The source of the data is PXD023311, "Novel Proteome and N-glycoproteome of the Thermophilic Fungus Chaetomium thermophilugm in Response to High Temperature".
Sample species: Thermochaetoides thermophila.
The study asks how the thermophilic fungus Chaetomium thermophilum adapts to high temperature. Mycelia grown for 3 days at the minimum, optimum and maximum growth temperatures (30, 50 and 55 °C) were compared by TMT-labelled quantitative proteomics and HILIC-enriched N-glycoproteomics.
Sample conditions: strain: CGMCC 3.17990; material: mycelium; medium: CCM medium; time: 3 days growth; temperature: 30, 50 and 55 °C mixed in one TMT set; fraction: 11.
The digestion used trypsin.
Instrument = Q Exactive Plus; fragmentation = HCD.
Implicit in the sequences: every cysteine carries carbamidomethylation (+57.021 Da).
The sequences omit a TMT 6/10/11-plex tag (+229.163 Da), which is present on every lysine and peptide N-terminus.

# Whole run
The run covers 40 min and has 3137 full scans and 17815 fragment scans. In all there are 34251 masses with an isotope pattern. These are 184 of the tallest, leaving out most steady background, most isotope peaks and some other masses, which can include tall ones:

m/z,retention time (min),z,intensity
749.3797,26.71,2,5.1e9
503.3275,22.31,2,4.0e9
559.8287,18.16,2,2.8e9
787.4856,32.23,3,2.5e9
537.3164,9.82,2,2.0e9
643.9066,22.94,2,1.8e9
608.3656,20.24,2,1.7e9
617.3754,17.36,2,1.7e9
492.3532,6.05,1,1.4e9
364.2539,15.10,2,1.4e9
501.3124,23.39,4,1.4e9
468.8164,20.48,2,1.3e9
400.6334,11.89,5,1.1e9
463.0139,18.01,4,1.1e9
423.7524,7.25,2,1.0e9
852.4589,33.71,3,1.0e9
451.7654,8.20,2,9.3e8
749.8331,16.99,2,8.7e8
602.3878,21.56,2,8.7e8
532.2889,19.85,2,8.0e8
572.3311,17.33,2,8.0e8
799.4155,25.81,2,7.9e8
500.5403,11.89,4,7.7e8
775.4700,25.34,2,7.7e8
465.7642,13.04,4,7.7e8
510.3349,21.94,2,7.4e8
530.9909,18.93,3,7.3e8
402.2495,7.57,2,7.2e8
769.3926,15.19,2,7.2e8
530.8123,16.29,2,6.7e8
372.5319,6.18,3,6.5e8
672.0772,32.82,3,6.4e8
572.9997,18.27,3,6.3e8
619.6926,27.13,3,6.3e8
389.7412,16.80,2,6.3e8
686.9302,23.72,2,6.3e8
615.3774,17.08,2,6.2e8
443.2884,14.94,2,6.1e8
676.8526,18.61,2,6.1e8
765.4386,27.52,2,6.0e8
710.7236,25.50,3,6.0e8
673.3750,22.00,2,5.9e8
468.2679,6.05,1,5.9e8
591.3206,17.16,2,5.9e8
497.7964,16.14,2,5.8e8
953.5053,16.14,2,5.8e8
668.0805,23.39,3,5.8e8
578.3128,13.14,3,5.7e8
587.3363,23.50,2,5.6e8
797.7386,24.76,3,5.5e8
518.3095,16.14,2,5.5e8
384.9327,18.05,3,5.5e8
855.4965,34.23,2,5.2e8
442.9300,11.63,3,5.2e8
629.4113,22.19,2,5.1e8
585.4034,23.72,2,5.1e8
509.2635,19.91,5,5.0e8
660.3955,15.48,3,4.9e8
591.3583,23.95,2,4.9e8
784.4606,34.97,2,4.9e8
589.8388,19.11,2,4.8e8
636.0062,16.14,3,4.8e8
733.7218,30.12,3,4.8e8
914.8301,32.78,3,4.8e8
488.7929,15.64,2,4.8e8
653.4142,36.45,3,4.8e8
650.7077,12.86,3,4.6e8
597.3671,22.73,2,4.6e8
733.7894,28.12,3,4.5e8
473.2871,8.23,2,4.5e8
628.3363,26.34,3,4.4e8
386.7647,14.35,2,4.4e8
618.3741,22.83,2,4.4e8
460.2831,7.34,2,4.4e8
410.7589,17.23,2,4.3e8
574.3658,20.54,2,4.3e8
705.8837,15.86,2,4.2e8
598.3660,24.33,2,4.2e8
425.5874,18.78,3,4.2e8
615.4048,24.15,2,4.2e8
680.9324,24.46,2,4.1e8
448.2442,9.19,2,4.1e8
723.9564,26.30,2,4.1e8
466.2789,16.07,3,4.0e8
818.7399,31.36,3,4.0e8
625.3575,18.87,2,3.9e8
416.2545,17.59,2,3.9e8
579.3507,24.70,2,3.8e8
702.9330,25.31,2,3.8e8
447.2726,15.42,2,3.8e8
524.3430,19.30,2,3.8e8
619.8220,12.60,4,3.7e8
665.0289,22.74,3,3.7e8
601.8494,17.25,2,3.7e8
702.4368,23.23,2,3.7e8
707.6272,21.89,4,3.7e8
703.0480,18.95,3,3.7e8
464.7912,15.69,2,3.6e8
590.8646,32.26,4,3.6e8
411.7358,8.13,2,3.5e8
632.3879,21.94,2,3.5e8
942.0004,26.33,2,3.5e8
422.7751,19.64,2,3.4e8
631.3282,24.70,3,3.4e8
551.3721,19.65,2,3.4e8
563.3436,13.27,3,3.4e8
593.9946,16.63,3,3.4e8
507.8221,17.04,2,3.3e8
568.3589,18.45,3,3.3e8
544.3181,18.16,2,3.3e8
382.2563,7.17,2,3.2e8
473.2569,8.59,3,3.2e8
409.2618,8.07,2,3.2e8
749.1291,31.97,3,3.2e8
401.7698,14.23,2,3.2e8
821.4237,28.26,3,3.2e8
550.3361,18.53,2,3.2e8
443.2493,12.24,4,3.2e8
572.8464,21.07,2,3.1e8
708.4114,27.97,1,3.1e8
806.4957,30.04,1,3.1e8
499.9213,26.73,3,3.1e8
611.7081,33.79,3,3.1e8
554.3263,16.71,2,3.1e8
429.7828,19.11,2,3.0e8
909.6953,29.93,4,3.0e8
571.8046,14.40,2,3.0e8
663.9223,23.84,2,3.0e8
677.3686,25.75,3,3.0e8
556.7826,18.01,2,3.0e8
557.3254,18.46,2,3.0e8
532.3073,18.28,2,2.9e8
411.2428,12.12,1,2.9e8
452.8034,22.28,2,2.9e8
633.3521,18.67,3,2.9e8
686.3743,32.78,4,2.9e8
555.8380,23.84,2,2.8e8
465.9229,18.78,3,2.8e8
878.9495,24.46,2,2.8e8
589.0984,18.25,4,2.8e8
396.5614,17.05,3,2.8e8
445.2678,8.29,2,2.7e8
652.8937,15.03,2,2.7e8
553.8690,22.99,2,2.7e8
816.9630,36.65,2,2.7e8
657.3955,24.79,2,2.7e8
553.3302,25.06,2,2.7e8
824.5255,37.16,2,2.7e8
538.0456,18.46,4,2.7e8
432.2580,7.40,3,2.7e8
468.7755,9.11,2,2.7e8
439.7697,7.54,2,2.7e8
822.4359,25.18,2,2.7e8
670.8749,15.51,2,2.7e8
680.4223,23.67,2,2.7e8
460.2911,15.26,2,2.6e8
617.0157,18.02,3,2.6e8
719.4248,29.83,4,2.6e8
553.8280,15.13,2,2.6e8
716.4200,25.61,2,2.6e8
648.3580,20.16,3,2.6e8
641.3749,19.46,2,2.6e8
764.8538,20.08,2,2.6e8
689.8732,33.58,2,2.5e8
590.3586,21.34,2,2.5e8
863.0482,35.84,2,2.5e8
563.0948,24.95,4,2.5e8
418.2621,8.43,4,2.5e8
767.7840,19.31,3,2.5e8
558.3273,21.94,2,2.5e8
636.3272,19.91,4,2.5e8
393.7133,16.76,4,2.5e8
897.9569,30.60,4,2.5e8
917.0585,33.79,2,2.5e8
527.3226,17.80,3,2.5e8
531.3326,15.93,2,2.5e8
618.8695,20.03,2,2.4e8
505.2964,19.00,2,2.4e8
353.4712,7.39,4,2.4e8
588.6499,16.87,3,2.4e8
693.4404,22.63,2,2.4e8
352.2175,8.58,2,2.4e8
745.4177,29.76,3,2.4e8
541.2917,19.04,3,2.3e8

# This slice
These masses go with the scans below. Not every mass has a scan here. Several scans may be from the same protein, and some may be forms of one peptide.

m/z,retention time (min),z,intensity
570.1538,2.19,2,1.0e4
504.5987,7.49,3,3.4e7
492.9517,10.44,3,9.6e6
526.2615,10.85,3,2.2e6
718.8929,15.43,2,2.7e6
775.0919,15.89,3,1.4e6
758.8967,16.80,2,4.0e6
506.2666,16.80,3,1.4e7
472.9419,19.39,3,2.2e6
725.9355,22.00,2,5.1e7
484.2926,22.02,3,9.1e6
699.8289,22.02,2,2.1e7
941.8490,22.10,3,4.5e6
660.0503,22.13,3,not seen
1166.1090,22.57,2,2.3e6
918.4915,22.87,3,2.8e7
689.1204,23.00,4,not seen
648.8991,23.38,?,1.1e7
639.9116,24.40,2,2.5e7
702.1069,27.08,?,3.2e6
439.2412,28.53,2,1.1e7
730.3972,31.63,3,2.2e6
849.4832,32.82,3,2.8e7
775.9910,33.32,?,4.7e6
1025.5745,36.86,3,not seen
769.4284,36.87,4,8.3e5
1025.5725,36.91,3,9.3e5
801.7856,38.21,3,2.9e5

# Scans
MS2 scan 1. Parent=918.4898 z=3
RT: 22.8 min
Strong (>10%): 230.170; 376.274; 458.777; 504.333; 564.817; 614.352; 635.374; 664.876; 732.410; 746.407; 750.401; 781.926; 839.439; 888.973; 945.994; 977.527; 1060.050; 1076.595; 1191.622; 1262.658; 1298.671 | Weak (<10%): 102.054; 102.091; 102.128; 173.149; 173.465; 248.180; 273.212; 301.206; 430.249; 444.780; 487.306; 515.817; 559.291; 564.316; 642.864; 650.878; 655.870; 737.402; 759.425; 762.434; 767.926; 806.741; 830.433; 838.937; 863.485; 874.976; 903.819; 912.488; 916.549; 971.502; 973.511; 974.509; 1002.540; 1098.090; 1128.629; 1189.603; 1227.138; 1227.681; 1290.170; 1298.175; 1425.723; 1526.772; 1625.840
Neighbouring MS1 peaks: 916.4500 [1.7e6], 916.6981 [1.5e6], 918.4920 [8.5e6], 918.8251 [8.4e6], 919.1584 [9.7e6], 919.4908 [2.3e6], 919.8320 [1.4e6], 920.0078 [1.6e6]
Suggested sequence: AEEKPDVTYADVGGLDMQK - 99%
Source protein: 26S proteasome regulatory subunit 6B homolog (CTHT_0016320, G0S283, Chaetomium thermophilum)
Matched peaks: 376.274 -> y1, 504.333 -> y2, 635.374 -> y3, 750.401 -> y4, 863.485 -> y5, 977.527 -> y7, 1076.595 -> y8, 1191.622 -> y9, 1262.658 -> y10, 1425.723 -> y11, 1526.772 -> y12, 1625.840 -> y13, 1098.090 -> y16^2, 1227.138 -> y18^2, 301.206 -> b1, 430.249 -> b2, 559.291 -> b3, 916.549 -> b4, 458.777 -> b4^2, 1128.629 -> b6, 564.817 -> b6^2, 614.352 -> b7^2, 664.876 -> b8^2, 746.407 -> b9^2, 781.926 -> b10^2, 839.439 -> b11^2, 888.973 -> b12^2, 945.994 -> b14^2, 1002.540 -> b15^2, 1060.050 -> b16^2, 1189.603 -> b18^2, 487.306 -> y2-NH3, 655.870 -> b8-H2O^2, 737.402 -> b9-H2O^2, 830.433 -> b11-H2O^2, 273.212 -> a1, 912.488 -> parent-H2O^3, 102.054 -> immonium E, 230.170 -> intact tag

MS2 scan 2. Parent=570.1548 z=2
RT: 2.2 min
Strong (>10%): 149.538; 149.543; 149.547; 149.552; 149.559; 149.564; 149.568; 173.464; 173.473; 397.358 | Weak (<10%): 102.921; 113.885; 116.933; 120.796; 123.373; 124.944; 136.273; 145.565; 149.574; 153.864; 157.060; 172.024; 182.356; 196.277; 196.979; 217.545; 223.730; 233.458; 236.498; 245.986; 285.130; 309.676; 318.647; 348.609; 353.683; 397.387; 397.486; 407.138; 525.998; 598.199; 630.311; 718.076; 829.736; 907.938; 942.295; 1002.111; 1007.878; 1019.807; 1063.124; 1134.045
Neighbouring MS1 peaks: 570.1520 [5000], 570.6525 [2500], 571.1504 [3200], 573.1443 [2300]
Suggested sequence: no reliable match

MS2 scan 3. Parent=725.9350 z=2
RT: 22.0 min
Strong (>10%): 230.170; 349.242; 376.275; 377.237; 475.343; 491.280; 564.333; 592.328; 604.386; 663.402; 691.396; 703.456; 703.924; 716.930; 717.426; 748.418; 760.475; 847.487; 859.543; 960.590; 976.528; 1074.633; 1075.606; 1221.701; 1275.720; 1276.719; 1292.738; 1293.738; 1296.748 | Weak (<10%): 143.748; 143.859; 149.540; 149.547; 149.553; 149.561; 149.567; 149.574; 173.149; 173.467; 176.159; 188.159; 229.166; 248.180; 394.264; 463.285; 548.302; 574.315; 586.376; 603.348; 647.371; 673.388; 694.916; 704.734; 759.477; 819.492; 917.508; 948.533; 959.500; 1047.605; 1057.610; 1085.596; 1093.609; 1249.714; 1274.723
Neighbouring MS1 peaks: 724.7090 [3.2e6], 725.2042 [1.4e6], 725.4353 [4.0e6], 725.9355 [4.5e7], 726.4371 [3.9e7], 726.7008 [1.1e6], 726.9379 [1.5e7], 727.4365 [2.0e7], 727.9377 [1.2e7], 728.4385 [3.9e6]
Suggested sequence: FNTVGVEVK - 99%
Source protein: thioredoxin-disulfide reductase (NADPH) (CTHT_0059240, G0SD78, Chaetomium thermophilum)
Matched peaks: 376.275 -> y1, 475.343 -> y2, 604.386 -> y3, 703.456 -> y4, 760.475 -> y5, 859.543 -> y6, 960.590 -> y7, 1074.633 -> y8, 377.237 -> b1, 491.280 -> b2, 592.328 -> b3, 691.396 -> b4, 748.418 -> b5, 847.487 -> b6, 976.528 -> b7, 1075.606 -> b8, 586.376 -> y3-H2O, 1057.610 -> y8-NH3, 574.315 -> b3-H2O, 673.388 -> b4-H2O, 959.500 -> b7-NH3, 349.242 -> a1, 463.285 -> a2, 564.333 -> a3, 663.402 -> a4, 819.492 -> a6, 948.533 -> a7, 1047.605 -> a8, 716.930 -> parent-H2O^2, 717.426 -> parent-NH3^2, 230.170 -> intact tag

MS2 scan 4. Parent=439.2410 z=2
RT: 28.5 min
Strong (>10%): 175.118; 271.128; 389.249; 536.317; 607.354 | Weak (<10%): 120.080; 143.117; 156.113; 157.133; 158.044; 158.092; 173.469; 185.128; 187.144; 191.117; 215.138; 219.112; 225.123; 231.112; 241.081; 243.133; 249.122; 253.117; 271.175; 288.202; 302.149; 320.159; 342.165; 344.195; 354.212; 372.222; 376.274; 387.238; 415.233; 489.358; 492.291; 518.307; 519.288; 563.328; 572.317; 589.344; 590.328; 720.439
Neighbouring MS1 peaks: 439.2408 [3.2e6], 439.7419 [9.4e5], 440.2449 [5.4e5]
Suggested sequence: unassigned

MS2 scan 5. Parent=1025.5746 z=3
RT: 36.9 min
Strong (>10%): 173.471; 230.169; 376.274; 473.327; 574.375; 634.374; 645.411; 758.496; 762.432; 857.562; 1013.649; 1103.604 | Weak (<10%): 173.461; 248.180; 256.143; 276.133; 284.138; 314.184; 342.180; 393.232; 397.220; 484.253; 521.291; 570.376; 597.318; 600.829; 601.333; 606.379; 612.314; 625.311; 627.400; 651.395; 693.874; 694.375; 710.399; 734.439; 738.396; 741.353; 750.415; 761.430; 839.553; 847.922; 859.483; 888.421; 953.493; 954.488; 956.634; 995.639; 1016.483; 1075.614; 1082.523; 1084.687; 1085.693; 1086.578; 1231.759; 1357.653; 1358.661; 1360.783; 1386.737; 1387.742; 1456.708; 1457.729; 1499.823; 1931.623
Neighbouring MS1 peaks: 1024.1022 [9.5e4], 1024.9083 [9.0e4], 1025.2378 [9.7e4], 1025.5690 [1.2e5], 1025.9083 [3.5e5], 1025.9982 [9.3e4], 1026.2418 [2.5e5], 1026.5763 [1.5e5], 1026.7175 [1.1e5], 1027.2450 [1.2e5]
Suggested sequence: YQLQPPFPWISGAEFAGVVLATPK - 99%
Source protein: thioredoxin-disulfide reductase (NADPH) (CTHT_0059240, G0SD78, Chaetomium thermophilum)
Matched peaks: 376.274 -> y1, 473.327 -> y2, 574.375 -> y3, 645.411 -> y4, 758.496 -> y5, 857.562 -> y6, 956.634 -> y7, 1013.649 -> y8, 1084.687 -> y9, 1231.759 -> y10, 393.232 -> b1, 521.291 -> b2, 634.374 -> b3, 762.432 -> b4, 859.483 -> b5, 1103.604 -> b7, 1386.737 -> b9, 1499.823 -> b10, 627.400 -> y4-H2O, 839.553 -> y6-H2O, 995.639 -> y8-H2O, 1086.578 -> b7-NH3, 606.379 -> a3, 734.439 -> a4, 1075.614 -> a7, 256.143 -> internal PW-CO, 276.133 -> internal FAG, 284.138 -> internal PW, 342.180 -> internal PPF, 397.220 -> internal PWI, 484.253 -> internal PWIS, 612.314 -> internal PWISGA, 625.311 -> internal PPFPW, 738.396 -> internal PPFPWI, 230.169 -> intact tag, 1085.693 -> y9 M+1, 1387.742 -> b9 M+1

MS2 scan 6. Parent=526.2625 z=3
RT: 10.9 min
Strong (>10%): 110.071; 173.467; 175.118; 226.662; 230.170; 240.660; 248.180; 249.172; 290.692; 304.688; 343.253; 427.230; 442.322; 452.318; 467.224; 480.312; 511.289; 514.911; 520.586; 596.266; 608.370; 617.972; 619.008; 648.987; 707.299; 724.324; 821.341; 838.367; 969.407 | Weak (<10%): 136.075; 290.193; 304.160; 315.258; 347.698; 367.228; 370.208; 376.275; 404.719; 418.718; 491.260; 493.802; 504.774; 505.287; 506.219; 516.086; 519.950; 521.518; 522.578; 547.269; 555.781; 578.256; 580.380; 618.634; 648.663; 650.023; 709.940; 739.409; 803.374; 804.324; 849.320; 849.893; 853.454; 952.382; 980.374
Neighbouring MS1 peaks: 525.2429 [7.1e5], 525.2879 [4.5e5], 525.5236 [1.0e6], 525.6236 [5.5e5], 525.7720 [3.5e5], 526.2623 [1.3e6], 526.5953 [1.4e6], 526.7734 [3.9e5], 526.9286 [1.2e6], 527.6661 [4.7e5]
Suggested sequence: LHQMNQEYER - 99%
Source protein: Uncharacterized protein (CTHT_0012600, G0S175, Chaetomium thermophilum)
Matched peaks: 175.118 -> y1, 304.160 -> y2, 467.224 -> y3, 596.266 -> y4, 724.324 -> y5, 838.367 -> y6, 969.407 -> y7, 343.253 -> b1, 480.312 -> b2, 240.660 -> b2^2, 608.370 -> b3, 304.688 -> b3^2, 739.409 -> b4, 370.208 -> b4^2, 853.454 -> b5, 427.230 -> b5^2, 491.260 -> b6^2, 555.781 -> b7^2, 578.256 -> y4-H2O, 707.299 -> y5-NH3, 821.341 -> y6-NH3, 952.382 -> y7-NH3, 418.718 -> b5-NH3^2, 547.269 -> b7-NH3^2, 315.258 -> a1, 452.318 -> a2, 580.380 -> a3, 520.586 -> parent-NH3^3, 110.071 -> immonium H, 136.075 -> immonium Y, 230.170 -> intact tag

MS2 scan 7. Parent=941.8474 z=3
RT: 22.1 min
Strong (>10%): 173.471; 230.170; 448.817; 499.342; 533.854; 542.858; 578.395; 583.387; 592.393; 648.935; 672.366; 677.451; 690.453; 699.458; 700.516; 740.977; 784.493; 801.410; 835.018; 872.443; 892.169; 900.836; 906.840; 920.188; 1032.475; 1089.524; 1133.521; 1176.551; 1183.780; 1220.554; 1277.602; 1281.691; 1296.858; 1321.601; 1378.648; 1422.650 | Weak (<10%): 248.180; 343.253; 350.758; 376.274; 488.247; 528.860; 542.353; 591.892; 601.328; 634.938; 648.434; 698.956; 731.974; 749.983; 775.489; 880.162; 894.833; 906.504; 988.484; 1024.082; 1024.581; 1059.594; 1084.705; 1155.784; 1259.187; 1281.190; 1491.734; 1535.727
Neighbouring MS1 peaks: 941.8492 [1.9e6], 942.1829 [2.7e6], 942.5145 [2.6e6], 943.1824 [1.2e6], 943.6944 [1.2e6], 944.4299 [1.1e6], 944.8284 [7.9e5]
Suggested sequence: unassigned

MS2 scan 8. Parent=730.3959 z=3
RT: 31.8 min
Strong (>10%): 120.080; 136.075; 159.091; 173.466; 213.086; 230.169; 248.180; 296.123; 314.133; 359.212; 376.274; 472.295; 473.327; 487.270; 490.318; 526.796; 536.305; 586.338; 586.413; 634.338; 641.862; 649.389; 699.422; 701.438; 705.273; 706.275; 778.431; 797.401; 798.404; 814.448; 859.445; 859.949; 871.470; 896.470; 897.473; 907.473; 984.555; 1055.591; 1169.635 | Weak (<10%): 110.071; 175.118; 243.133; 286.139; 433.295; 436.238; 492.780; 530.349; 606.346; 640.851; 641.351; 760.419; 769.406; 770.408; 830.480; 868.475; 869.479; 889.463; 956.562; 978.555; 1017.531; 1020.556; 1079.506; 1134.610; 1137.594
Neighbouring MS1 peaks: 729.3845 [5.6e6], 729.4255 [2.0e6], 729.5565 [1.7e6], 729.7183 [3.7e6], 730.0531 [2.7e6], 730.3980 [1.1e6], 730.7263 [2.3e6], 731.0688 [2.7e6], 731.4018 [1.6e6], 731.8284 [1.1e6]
Suggested sequence: EQVIDGLANLEEICK - 99%
Source protein: Uncharacterized protein (CTHT_0015910, G0S242, Chaetomium thermophilum)
Matched peaks: 376.274 -> y1, 536.305 -> y2, 649.389 -> y3, 778.431 -> y4, 907.473 -> y5, 1020.556 -> y6, 1134.610 -> y7, 359.212 -> b1, 487.270 -> b2, 586.338 -> b3, 699.422 -> b4, 814.448 -> b5, 871.470 -> b6, 984.555 -> b7, 1055.591 -> b8, 1169.635 -> b9, 760.419 -> y4-H2O, 889.463 -> y5-H2O, 956.562 -> a7, 286.139 -> internal IDG, 230.169 -> intact tag

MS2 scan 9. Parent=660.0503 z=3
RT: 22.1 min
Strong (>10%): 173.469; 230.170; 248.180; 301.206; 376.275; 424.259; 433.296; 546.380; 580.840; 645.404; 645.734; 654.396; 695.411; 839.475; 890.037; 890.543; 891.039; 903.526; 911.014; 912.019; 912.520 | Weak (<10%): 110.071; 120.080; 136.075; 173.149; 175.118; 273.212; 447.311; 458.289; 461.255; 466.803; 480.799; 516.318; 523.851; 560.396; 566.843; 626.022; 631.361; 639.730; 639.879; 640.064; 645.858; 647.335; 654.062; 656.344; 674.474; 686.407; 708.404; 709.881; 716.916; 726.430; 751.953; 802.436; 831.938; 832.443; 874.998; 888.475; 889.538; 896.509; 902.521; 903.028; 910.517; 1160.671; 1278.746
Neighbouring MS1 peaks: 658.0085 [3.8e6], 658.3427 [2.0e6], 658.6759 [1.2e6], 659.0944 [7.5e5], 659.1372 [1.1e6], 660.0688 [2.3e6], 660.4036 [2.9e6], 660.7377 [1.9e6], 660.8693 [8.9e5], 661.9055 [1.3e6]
Suggested sequence: APEEFEKELAK - 90%
Source protein: Uncharacterized protein (CTHT_0033450, G0S5S5, Chaetomium thermophilum)
Matched peaks: 376.275 -> y1, 447.311 -> y2, 560.396 -> y3, 523.851 -> y5^2, 726.430 -> y8^2, 839.475 -> y10^2, 301.206 -> b1, 656.344 -> b4, 709.881 -> b8^2, 273.212 -> a1, 120.080 -> immonium F, 230.170 -> intact tag

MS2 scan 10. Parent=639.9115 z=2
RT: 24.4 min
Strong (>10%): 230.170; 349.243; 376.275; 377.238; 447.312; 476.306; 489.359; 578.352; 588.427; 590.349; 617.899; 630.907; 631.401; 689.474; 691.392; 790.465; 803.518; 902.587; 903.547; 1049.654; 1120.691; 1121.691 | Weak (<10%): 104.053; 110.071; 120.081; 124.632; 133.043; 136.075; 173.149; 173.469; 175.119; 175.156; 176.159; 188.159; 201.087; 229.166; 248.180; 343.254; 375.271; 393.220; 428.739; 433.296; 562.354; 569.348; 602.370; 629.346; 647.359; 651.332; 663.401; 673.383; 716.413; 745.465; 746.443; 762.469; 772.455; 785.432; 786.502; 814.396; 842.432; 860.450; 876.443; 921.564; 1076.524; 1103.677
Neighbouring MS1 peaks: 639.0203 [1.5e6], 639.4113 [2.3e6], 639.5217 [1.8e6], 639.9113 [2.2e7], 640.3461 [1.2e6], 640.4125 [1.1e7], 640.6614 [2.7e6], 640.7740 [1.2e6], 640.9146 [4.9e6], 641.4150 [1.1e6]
Suggested sequence: FVNTVLK - 99%
Source protein: Methyltransferase domain-containing protein (CTHT_0030420, G0S3S1, Chaetomium thermophilum)
Matched peaks: 376.275 -> y1, 489.359 -> y2, 588.427 -> y3, 689.474 -> y4, 803.518 -> y5, 902.587 -> y6, 377.238 -> b1, 476.306 -> b2, 590.349 -> b3, 691.392 -> b4, 790.465 -> b5, 903.547 -> b6, 673.383 -> b4-H2O, 772.455 -> b5-H2O, 349.243 -> a1, 562.354 -> a3, 663.401 -> a4, 762.469 -> a5, 630.907 -> parent-H2O^2, 631.401 -> parent-NH3^2, 120.081 -> immonium F, 230.170 -> intact tag

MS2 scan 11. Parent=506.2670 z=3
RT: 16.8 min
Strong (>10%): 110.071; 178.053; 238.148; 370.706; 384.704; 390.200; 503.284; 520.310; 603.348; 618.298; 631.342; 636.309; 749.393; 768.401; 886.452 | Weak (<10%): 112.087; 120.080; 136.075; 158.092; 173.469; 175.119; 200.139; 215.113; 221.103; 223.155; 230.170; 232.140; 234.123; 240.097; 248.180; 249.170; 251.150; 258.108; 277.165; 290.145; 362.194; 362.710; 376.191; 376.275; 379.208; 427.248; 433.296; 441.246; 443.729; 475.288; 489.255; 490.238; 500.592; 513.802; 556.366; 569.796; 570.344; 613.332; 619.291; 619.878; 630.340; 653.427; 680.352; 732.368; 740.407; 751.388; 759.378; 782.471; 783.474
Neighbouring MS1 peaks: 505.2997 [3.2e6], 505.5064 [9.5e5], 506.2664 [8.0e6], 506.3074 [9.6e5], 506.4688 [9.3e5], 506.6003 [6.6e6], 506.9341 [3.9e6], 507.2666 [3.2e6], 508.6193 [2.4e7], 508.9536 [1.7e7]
Suggested sequence: CIQHLEQFGR - 99%
Source protein: ATP-dependent 6-phosphofructokinase (CTHT_0014530, G0S1R4, Chaetomium thermophilum)
Matched peaks: 175.119 -> y1, 232.140 -> y2, 379.208 -> y3, 636.309 -> y5, 749.393 -> y6, 886.452 -> y7, 443.729 -> y7^2, 390.200 -> b1, 503.284 -> b2, 631.342 -> b3, 768.401 -> b4, 384.704 -> b4^2, 441.246 -> b5^2, 569.796 -> b7^2, 158.092 -> y1-NH3, 215.113 -> y2-NH3, 489.255 -> y4-H2O, 490.238 -> y4-NH3, 618.298 -> y5-H2O, 732.368 -> y6-NH3, 613.332 -> b3-H2O, 376.191 -> b4-NH3^2, 475.288 -> a2, 603.348 -> a3, 740.407 -> a4, 500.592 -> parent-NH3^3, 223.155 -> internal HL-CO, 240.097 -> internal EQ-H2O, 251.150 -> internal HL, 258.108 -> internal EQ, 110.071 -> immonium H, 112.087 -> immonium R-NH3, 120.080 -> immonium F, 230.170 -> intact tag

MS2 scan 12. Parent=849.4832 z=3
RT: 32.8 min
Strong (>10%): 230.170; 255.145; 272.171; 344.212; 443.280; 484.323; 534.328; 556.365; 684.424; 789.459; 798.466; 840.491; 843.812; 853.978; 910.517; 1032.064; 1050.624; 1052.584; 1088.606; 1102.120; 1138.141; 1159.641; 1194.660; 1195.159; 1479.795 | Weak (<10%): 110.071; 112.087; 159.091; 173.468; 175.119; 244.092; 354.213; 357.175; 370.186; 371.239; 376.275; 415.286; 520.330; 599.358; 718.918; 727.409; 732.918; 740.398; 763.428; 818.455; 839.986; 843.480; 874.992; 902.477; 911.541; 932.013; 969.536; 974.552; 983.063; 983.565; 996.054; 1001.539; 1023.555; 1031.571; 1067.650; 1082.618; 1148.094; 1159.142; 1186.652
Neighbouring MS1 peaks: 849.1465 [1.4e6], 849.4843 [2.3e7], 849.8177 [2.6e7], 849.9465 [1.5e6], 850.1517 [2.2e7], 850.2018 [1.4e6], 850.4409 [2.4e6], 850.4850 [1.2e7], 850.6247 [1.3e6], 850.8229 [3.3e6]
Suggested sequence: NVLQNLRPGGWIEIQDIVPR - 99%
Source protein: Methyltransferase domain-containing protein (CTHT_0030420, G0S3S1, Chaetomium thermophilum)
Matched peaks: 175.119 -> y1, 272.171 -> y2, 371.239 -> y3, 484.323 -> y4, 727.409 -> y6, 840.491 -> y7, 969.536 -> y8, 1082.618 -> y9, 1479.795 -> y13, 740.398 -> y13^2, 818.455 -> y14^2, 874.992 -> y15^2, 932.013 -> y16^2, 1052.584 -> y18^2, 1102.120 -> y19^2, 344.212 -> b1, 443.280 -> b2, 556.365 -> b3, 684.424 -> b4, 798.466 -> b5, 1067.650 -> b7, 534.328 -> b7^2, 732.918 -> b11^2, 789.459 -> b12^2, 853.978 -> b13^2, 910.517 -> b14^2, 974.552 -> b15^2, 1032.064 -> b16^2, 1088.606 -> b17^2, 1138.141 -> b18^2, 255.145 -> y2-NH3, 354.213 -> y3-NH3, 1050.624 -> b7-NH3, 1023.555 -> b16-NH3^2, 415.286 -> a2, 843.480 -> parent-H2O^3, 843.812 -> parent-NH3^3, 244.092 -> internal QD, 357.175 -> internal IQD, 112.087 -> immonium R-NH3, 159.091 -> immonium W, 230.170 -> intact tag

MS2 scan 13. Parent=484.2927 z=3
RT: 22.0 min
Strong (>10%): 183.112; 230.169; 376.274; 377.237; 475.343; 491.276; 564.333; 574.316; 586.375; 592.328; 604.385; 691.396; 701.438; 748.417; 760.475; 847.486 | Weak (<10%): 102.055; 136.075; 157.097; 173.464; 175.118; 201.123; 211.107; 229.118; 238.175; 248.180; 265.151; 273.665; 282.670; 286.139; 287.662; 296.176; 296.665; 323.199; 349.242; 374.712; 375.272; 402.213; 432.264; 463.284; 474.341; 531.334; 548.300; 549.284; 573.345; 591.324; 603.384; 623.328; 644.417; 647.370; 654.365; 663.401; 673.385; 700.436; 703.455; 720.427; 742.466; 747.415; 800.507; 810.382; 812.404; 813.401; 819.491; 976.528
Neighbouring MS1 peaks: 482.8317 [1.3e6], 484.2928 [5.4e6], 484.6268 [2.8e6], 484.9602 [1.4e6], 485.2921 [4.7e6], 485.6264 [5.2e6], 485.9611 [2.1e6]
The same neutral mass as scan 3, in a different charge state and at about the same time. Shared peaks include scan 3's b5, b6, b7, y1, y2, y3, y4 and y5.
Suggested sequence: FNTVGVEVK - 99%
Source protein: thioredoxin-disulfide reductase (NADPH) (CTHT_0059240, G0SD78, Chaetomium thermophilum)
Matched peaks: 376.274 -> y1, 475.343 -> y2, 238.175 -> y2^2, 604.385 -> y3, 703.455 -> y4, 760.475 -> y5, 377.237 -> b1, 491.276 -> b2, 592.328 -> b3, 691.396 -> b4, 748.417 -> b5, 847.486 -> b6, 976.528 -> b7, 586.375 -> y3-H2O, 742.466 -> y5-H2O, 574.316 -> b3-H2O, 673.385 -> b4-H2O, 349.242 -> a1, 463.284 -> a2, 564.333 -> a3, 663.401 -> a4, 720.427 -> a5, 819.491 -> a6, 157.097 -> internal VG, 183.112 -> internal TV-H2O, 201.123 -> internal TV, 211.107 -> internal VE-H2O, 229.118 -> internal VE, 286.139 -> internal GVE, 102.055 -> immonium E, 230.169 -> intact tag
Likely co-fragmented peptide: TTVLGVYDK (3+), giving 432.264 -> b2, 531.334 -> b3, 644.417 -> b4, 654.365 -> y3, 701.438 -> b5, 800.507 -> b6

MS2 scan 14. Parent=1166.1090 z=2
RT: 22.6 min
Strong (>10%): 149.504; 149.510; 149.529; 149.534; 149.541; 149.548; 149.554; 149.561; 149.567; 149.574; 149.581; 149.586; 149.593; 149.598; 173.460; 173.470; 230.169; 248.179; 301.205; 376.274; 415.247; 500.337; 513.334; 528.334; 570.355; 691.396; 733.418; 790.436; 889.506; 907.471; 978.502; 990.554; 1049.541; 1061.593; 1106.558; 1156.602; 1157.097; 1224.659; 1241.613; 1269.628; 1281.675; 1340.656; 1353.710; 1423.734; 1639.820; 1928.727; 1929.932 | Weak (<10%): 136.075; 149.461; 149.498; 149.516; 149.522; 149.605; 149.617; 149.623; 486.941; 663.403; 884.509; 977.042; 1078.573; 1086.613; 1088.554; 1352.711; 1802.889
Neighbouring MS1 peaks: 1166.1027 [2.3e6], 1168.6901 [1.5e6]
Suggested sequence: unknown

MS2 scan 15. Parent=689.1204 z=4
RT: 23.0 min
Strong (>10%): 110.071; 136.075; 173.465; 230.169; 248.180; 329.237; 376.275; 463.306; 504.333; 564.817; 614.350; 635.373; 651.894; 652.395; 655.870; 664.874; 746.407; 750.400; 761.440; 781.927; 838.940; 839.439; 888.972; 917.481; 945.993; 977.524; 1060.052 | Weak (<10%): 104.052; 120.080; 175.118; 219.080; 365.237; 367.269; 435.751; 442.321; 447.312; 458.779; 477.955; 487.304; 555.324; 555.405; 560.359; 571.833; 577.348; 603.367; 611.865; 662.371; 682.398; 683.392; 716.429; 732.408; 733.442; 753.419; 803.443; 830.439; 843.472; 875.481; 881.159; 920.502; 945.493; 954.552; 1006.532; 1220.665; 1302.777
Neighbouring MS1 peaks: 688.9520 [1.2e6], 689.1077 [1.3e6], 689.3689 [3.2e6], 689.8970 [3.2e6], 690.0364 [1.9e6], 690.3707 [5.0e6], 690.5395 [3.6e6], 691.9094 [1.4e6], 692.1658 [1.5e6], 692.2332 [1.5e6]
Same neutral mass as scan 1, at another charge and at about the same time. Shared peaks include that scan's b12^2, b14^2, b16^2, y1, y2, y3, y4 and y7.
Suggested sequence: AEEKPDVTYADVGGLDMQK - 99%
Source protein: 26S proteasome regulatory subunit 6B homolog (CTHT_0016320, G0S283, Chaetomium thermophilum)
Matched peaks: 376.275 -> y1, 504.333 -> y2, 635.373 -> y3, 750.400 -> y4, 920.502 -> y6, 977.524 -> y7, 458.779 -> b4^2, 564.817 -> b6^2, 614.350 -> b7^2, 664.874 -> b8^2, 746.407 -> b9^2, 781.927 -> b10^2, 839.439 -> b11^2, 888.972 -> b12^2, 917.481 -> b13^2, 945.993 -> b14^2, 1060.052 -> b16^2, 487.304 -> y2-NH3, 655.870 -> b8-H2O^2, 830.439 -> b11-H2O^2, 104.052 -> immonium M, 136.075 -> immonium Y, 230.169 -> intact tag

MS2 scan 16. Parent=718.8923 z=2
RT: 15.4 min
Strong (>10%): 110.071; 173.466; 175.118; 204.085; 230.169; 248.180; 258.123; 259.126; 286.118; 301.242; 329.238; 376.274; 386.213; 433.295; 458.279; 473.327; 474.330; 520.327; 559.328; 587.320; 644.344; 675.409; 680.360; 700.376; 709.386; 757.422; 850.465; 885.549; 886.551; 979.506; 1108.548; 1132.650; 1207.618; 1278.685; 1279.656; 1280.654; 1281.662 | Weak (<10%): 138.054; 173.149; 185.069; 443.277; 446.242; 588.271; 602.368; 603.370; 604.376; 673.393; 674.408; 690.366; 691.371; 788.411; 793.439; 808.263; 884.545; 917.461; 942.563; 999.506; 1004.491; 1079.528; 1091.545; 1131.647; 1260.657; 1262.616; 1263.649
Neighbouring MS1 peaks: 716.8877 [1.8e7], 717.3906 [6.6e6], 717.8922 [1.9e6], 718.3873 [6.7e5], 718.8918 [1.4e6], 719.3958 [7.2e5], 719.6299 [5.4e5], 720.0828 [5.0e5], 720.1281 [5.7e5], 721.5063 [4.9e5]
Suggested sequence: VEEGLCSGK - 99%
Source protein: Brix domain-containing protein (CTHT_0035970, G0S732, Chaetomium thermophilum)
Matched peaks: 376.274 -> y1, 433.295 -> y2, 520.327 -> y3, 680.360 -> y4, 793.439 -> y5, 850.465 -> y6, 979.506 -> y7, 1108.548 -> y8, 329.238 -> b1, 458.279 -> b2, 587.320 -> b3, 644.344 -> b4, 757.422 -> b5, 917.461 -> b6, 1004.491 -> b7, 301.242 -> a1, 559.328 -> a3, 230.169 -> intact tag

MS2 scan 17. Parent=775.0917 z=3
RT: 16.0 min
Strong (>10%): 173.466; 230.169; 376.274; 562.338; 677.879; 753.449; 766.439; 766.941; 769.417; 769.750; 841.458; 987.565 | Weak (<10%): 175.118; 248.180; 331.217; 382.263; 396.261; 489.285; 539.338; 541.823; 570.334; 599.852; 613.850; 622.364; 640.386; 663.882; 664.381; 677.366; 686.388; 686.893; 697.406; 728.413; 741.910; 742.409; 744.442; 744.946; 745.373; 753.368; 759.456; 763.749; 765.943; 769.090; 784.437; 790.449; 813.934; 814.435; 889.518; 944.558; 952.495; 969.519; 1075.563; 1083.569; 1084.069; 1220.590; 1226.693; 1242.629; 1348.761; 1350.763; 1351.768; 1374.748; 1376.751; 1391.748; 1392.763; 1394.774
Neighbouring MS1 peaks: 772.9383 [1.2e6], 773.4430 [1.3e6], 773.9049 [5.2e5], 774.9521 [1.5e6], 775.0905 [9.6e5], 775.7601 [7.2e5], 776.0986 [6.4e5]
Suggested sequence: KGFAGYGSQQGSGTYK - 99%
Source protein: Exocyst complex component Sec8 (CTHT_0061930, G0SE01, Chaetomium thermophilum)
Matched peaks: 376.274 -> y1, 539.338 -> y2, 640.386 -> y3, 697.406 -> y4, 784.437 -> y5, 841.458 -> y6, 969.519 -> y7, 396.261 -> b3^2, 541.823 -> b6^2, 570.334 -> b7^2, 1226.693 -> b8, 613.850 -> b8^2, 677.879 -> b9^2, 741.910 -> b10^2, 813.934 -> b12^2, 952.495 -> y7-NH3, 769.090 -> parent-H2O^3, 769.417 -> parent-NH3^3, 230.169 -> intact tag, 742.409 -> b10^2 M+1, 769.750 -> parent-NH3^3 M+1, 814.435 -> b12^2 M+1

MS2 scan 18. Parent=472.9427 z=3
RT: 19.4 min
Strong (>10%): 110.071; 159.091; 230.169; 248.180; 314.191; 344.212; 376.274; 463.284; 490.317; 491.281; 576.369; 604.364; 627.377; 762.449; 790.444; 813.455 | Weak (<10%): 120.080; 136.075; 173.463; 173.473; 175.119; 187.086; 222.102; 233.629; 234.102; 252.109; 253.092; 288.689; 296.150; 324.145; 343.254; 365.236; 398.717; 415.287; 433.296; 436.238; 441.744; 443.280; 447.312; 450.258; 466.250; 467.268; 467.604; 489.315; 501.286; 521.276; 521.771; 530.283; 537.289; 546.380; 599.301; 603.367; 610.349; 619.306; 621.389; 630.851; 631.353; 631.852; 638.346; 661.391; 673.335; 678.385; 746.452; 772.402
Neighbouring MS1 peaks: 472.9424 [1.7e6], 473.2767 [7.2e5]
Suggested sequence: NFIWHNK - 99%
Source protein: Putative peroxisomal membrane protein (CTHT_0009090, G0S082, Chaetomium thermophilum)
Matched peaks: 376.274 -> y1, 490.317 -> y2, 627.377 -> y3, 314.191 -> y3^2, 813.455 -> y4, 344.212 -> b1, 491.281 -> b2, 604.364 -> b3, 790.444 -> b4, 521.276 -> b6^2, 610.349 -> y3-NH3, 398.717 -> y4-NH3^2, 463.284 -> a2, 576.369 -> a3, 762.449 -> a4, 467.268 -> parent-NH3^3, 252.109 -> internal HN, 296.150 -> internal WH-CO, 324.145 -> internal WH, 110.071 -> immonium H, 120.080 -> immonium F, 159.091 -> immonium W, 230.169 -> intact tag, 467.604 -> parent-NH3^3 M+1

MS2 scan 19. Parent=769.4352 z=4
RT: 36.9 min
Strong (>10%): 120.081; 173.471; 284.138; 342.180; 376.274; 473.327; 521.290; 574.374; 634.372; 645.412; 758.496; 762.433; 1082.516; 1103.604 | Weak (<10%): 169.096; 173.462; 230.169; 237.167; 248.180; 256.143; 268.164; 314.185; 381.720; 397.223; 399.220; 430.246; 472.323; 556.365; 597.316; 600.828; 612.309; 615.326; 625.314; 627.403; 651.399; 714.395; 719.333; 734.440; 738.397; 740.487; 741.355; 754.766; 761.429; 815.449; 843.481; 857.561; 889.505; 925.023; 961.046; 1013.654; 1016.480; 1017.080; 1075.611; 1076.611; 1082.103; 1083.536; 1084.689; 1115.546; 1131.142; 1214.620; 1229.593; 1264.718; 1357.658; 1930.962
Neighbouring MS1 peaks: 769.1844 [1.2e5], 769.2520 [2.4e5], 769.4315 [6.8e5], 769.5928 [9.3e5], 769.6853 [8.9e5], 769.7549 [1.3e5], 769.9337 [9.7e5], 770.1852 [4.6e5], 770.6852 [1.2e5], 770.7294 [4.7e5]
The same neutral mass as scan 5, at another charge and at about the same time. The peaks in common include scan 5's y1, y2, y3, y4, y5, y6, y8 and y9.
Suggested sequence: YQLQPPFPWISGAEFAGVVLATPK - 99%
Source protein: thioredoxin-disulfide reductase (NADPH) (CTHT_0059240, G0SD78, Chaetomium thermophilum)
Matched peaks: 376.274 -> y1, 473.327 -> y2, 237.167 -> y2^2, 574.374 -> y3, 645.412 -> y4, 758.496 -> y5, 857.561 -> y6, 1013.654 -> y8, 1084.689 -> y9, 521.290 -> b2, 634.372 -> b3, 762.433 -> b4, 1103.604 -> b7, 556.365 -> y3-H2O, 627.403 -> y4-H2O, 740.487 -> y5-H2O, 734.440 -> a4, 1075.611 -> a7, 256.143 -> internal PW-CO, 284.138 -> internal PW, 342.180 -> internal PPF, 397.223 -> internal PWI, 612.309 -> internal PWISGA, 625.314 -> internal PPFPW, 738.397 -> internal PPFPWI, 120.081 -> immonium F, 230.169 -> intact tag, 1076.611 -> a7 M+1

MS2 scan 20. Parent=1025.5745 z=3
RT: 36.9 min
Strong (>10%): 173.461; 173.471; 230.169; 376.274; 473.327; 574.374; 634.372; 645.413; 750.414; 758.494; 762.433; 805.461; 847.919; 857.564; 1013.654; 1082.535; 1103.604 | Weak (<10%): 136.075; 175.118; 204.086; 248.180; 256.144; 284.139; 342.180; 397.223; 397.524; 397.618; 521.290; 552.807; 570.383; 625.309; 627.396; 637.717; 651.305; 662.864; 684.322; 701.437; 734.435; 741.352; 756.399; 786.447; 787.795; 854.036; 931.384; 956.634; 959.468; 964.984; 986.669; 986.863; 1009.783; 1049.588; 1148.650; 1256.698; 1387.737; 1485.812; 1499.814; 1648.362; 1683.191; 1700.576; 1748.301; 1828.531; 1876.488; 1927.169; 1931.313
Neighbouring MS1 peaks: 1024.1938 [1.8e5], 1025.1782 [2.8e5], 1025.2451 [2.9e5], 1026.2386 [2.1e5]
The same precursor as scan 5 and at about the same time. Shared peaks include scan 5's y1, y2, y3, y4, y5, y6, y7 and y8.
Suggested sequence: YQLQPPFPWISGAEFAGVVLATPK - 99%
Source protein: thioredoxin-disulfide reductase (NADPH) (CTHT_0059240, G0SD78, Chaetomium thermophilum)
Matched peaks: 376.274 -> y1, 473.327 -> y2, 574.374 -> y3, 645.413 -> y4, 758.494 -> y5, 857.564 -> y6, 956.634 -> y7, 1013.654 -> y8, 521.290 -> b2, 634.372 -> b3, 762.433 -> b4, 1103.604 -> b7, 1499.814 -> b10, 627.396 -> y4-H2O, 734.435 -> a4, 256.144 -> internal PW-CO, 284.139 -> internal PW, 342.180 -> internal PPF, 397.223 -> internal PWI, 625.309 -> internal PPFPW, 136.075 -> immonium Y, 230.169 -> intact tag

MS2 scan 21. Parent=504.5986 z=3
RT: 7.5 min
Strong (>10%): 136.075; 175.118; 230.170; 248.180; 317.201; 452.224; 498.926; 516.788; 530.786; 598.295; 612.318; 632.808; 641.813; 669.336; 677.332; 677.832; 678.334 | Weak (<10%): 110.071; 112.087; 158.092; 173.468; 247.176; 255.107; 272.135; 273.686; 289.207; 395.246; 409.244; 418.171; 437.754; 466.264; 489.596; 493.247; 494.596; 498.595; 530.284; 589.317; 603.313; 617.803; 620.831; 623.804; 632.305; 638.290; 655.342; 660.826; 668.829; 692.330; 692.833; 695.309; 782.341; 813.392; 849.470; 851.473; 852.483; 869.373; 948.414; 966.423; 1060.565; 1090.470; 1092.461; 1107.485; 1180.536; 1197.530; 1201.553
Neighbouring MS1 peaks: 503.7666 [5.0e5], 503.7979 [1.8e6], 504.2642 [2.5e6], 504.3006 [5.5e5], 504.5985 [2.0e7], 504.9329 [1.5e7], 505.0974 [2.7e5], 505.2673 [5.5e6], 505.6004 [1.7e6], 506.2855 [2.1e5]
Suggested sequence: none found

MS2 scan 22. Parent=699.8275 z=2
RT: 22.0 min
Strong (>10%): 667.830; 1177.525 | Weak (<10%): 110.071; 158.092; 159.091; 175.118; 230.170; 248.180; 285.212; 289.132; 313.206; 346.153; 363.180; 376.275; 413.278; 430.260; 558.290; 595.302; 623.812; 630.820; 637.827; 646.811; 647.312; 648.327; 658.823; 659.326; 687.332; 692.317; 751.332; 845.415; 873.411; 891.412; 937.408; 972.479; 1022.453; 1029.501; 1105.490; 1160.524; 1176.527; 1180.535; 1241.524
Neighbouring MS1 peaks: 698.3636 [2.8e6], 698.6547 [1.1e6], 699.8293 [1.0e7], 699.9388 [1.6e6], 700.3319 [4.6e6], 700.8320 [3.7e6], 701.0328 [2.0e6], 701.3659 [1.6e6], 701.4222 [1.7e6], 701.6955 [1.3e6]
Suggested sequence: M(ox)MNEWVGMR - 95%
Source protein: N-acetyltransferase-like protein (CTHT_0064840, G0SG30, Chaetomium thermophilum)
Matched peaks: 175.118 -> y1, 363.180 -> y3, 648.327 -> y5, 891.412 -> y7, 1022.453 -> y8, 751.332 -> b4, 937.408 -> b5, 158.092 -> y1-NH3, 289.132 -> y2-NH3, 346.153 -> y3-NH3, 558.290 -> b3-CH4SO, 687.332 -> b4-CH4SO, 873.411 -> b5-CH4SO, 972.479 -> b6-CH4SO, 1029.501 -> b7-CH4SO, 667.830 -> parent-CH4SO^2, 159.091 -> immonium W, 230.170 -> intact tag

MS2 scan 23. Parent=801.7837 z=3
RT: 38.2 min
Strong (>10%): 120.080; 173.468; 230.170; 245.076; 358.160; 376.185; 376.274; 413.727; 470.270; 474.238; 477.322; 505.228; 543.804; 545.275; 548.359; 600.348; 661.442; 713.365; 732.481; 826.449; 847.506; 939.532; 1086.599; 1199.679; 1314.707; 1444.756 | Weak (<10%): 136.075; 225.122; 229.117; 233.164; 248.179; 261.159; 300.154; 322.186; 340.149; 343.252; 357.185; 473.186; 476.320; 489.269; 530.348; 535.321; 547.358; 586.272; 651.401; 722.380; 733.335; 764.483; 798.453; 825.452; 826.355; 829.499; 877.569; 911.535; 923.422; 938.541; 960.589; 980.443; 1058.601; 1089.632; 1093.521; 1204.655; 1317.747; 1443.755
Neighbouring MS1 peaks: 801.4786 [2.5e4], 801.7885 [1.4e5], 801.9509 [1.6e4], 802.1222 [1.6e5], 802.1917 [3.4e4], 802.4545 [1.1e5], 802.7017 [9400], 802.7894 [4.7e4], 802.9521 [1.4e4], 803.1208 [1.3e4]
Suggested sequence: EN(deam)APAIIFIDEIDAIATK - 98%
Source protein: 26S proteasome regulatory subunit 6B homolog (CTHT_0016320, G0S283, Chaetomium thermophilum)
Matched peaks: 376.274 -> y1, 477.322 -> y2, 548.359 -> y3, 661.442 -> y4, 732.481 -> y5, 847.506 -> y6, 960.589 -> y7, 1089.632 -> y8, 1204.655 -> y9, 1317.747 -> y10, 474.238 -> b2, 545.275 -> b3, 713.365 -> b5, 826.449 -> b6, 939.532 -> b7, 1086.599 -> b8, 1199.679 -> b9, 1314.707 -> b10, 1443.755 -> b11, 530.348 -> y3-H2O, 829.499 -> y6-H2O, 798.453 -> a6, 911.535 -> a7, 1058.601 -> a8, 229.117 -> internal ID, 233.164 -> internal IF-CO, 245.076 -> internal DE, 261.159 -> internal IF, 300.154 -> internal IDA, 340.149 -> internal IDE-H2O, 358.160 -> internal IDE, 376.185 -> internal FID, 473.186 -> internal DEID, 489.269 -> internal IFID, 505.228 -> internal FIDE, 120.080 -> immonium F, 230.170 -> intact tag, 1444.756 -> b11 M+1

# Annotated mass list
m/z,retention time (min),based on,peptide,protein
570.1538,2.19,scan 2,unknown,-
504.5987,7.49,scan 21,unknown,-
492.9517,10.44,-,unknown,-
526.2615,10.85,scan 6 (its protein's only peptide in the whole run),LHQMNQEYER,Uncharacterized protein (G0S175) (rests on one peptide)
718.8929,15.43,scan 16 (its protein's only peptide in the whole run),VEEGLCSGK,Brix domain-containing protein (G0S732) (rests on one peptide)
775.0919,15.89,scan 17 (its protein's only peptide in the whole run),KGFAGYGSQQGSGTYK,Exocyst complex component Sec8 (G0SE01) (rests on one peptide)
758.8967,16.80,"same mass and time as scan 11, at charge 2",CIQHLEQFGR,ATP-dependent 6-phosphofructokinase (G0S1R4)
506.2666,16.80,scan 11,CIQHLEQFGR,ATP-dependent 6-phosphofructokinase (G0S1R4)
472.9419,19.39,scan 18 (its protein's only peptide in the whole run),NFIWHNK,Putative peroxisomal membrane protein (G0S082) (rests on one peptide)
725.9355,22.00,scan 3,FNTVGVEVK,thioredoxin-disulfide reductase (NADPH) (G0SD78)
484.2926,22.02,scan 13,FNTVGVEVK,thioredoxin-disulfide reductase (NADPH) (G0SD78)
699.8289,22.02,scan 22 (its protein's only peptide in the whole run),M(ox)MNEWVGMR,N-acetyltransferase-like protein (G0SG30) (rests on one peptide)
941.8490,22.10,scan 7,unknown,-
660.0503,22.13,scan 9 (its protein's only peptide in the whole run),APEEFEKELAK,Uncharacterized protein (G0S5S5) (rests on one peptide)
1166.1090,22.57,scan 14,unknown,-
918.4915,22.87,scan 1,AEEKPDVTYADVGGLDMQK,26S proteasome regulatory subunit 6B homolog (G0S283)
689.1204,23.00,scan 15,AEEKPDVTYADVGGLDMQK,26S proteasome regulatory subunit 6B homolog (G0S283)
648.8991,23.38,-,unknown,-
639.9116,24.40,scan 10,FVNTVLK,Methyltransferase domain-containing protein (G0S3S1)
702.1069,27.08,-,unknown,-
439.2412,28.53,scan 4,unknown,-
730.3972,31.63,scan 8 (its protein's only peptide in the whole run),EQVIDGLANLEEICK,Uncharacterized protein (G0S242) (rests on one peptide)
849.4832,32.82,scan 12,NVLQNLRPGGWIEIQDIVPR,Methyltransferase domain-containing protein (G0S3S1)
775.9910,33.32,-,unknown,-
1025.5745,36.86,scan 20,YQLQPPFPWISGAEFAGVVLATPK,thioredoxin-disulfide reductase (NADPH) (G0SD78)
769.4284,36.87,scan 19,YQLQPPFPWISGAEFAGVVLATPK,thioredoxin-disulfide reductase (NADPH) (G0SD78)
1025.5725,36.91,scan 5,YQLQPPFPWISGAEFAGVVLATPK,thioredoxin-disulfide reductase (NADPH) (G0SD78)
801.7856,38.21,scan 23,EN(deam)APAIIFIDEIDAIATK,26S proteasome regulatory subunit 6B homolog (G0S283)

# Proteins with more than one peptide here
- Scans 1, 15 and 23: 2 peptides of 26S proteasome regulatory subunit 6B homolog (CTHT_0016320, G0S283, Chaetomium thermophilum). These scans cover residues 155-173 and 255-272 of its 420 residues.
- Scans 3, 5, 13, 19 and 20: 2 peptides of thioredoxin-disulfide reductase (NADPH) (CTHT_0059240, G0SD78, Chaetomium thermophilum). These scans cover residues 52-75 and 570-578 of its 694 residues.
- Scans 10 and 12: 2 peptides of Methyltransferase domain-containing protein (CTHT_0030420, G0S3S1, Chaetomium thermophilum). These scans cover residues 156-162 and 170-189 of its 323 residues.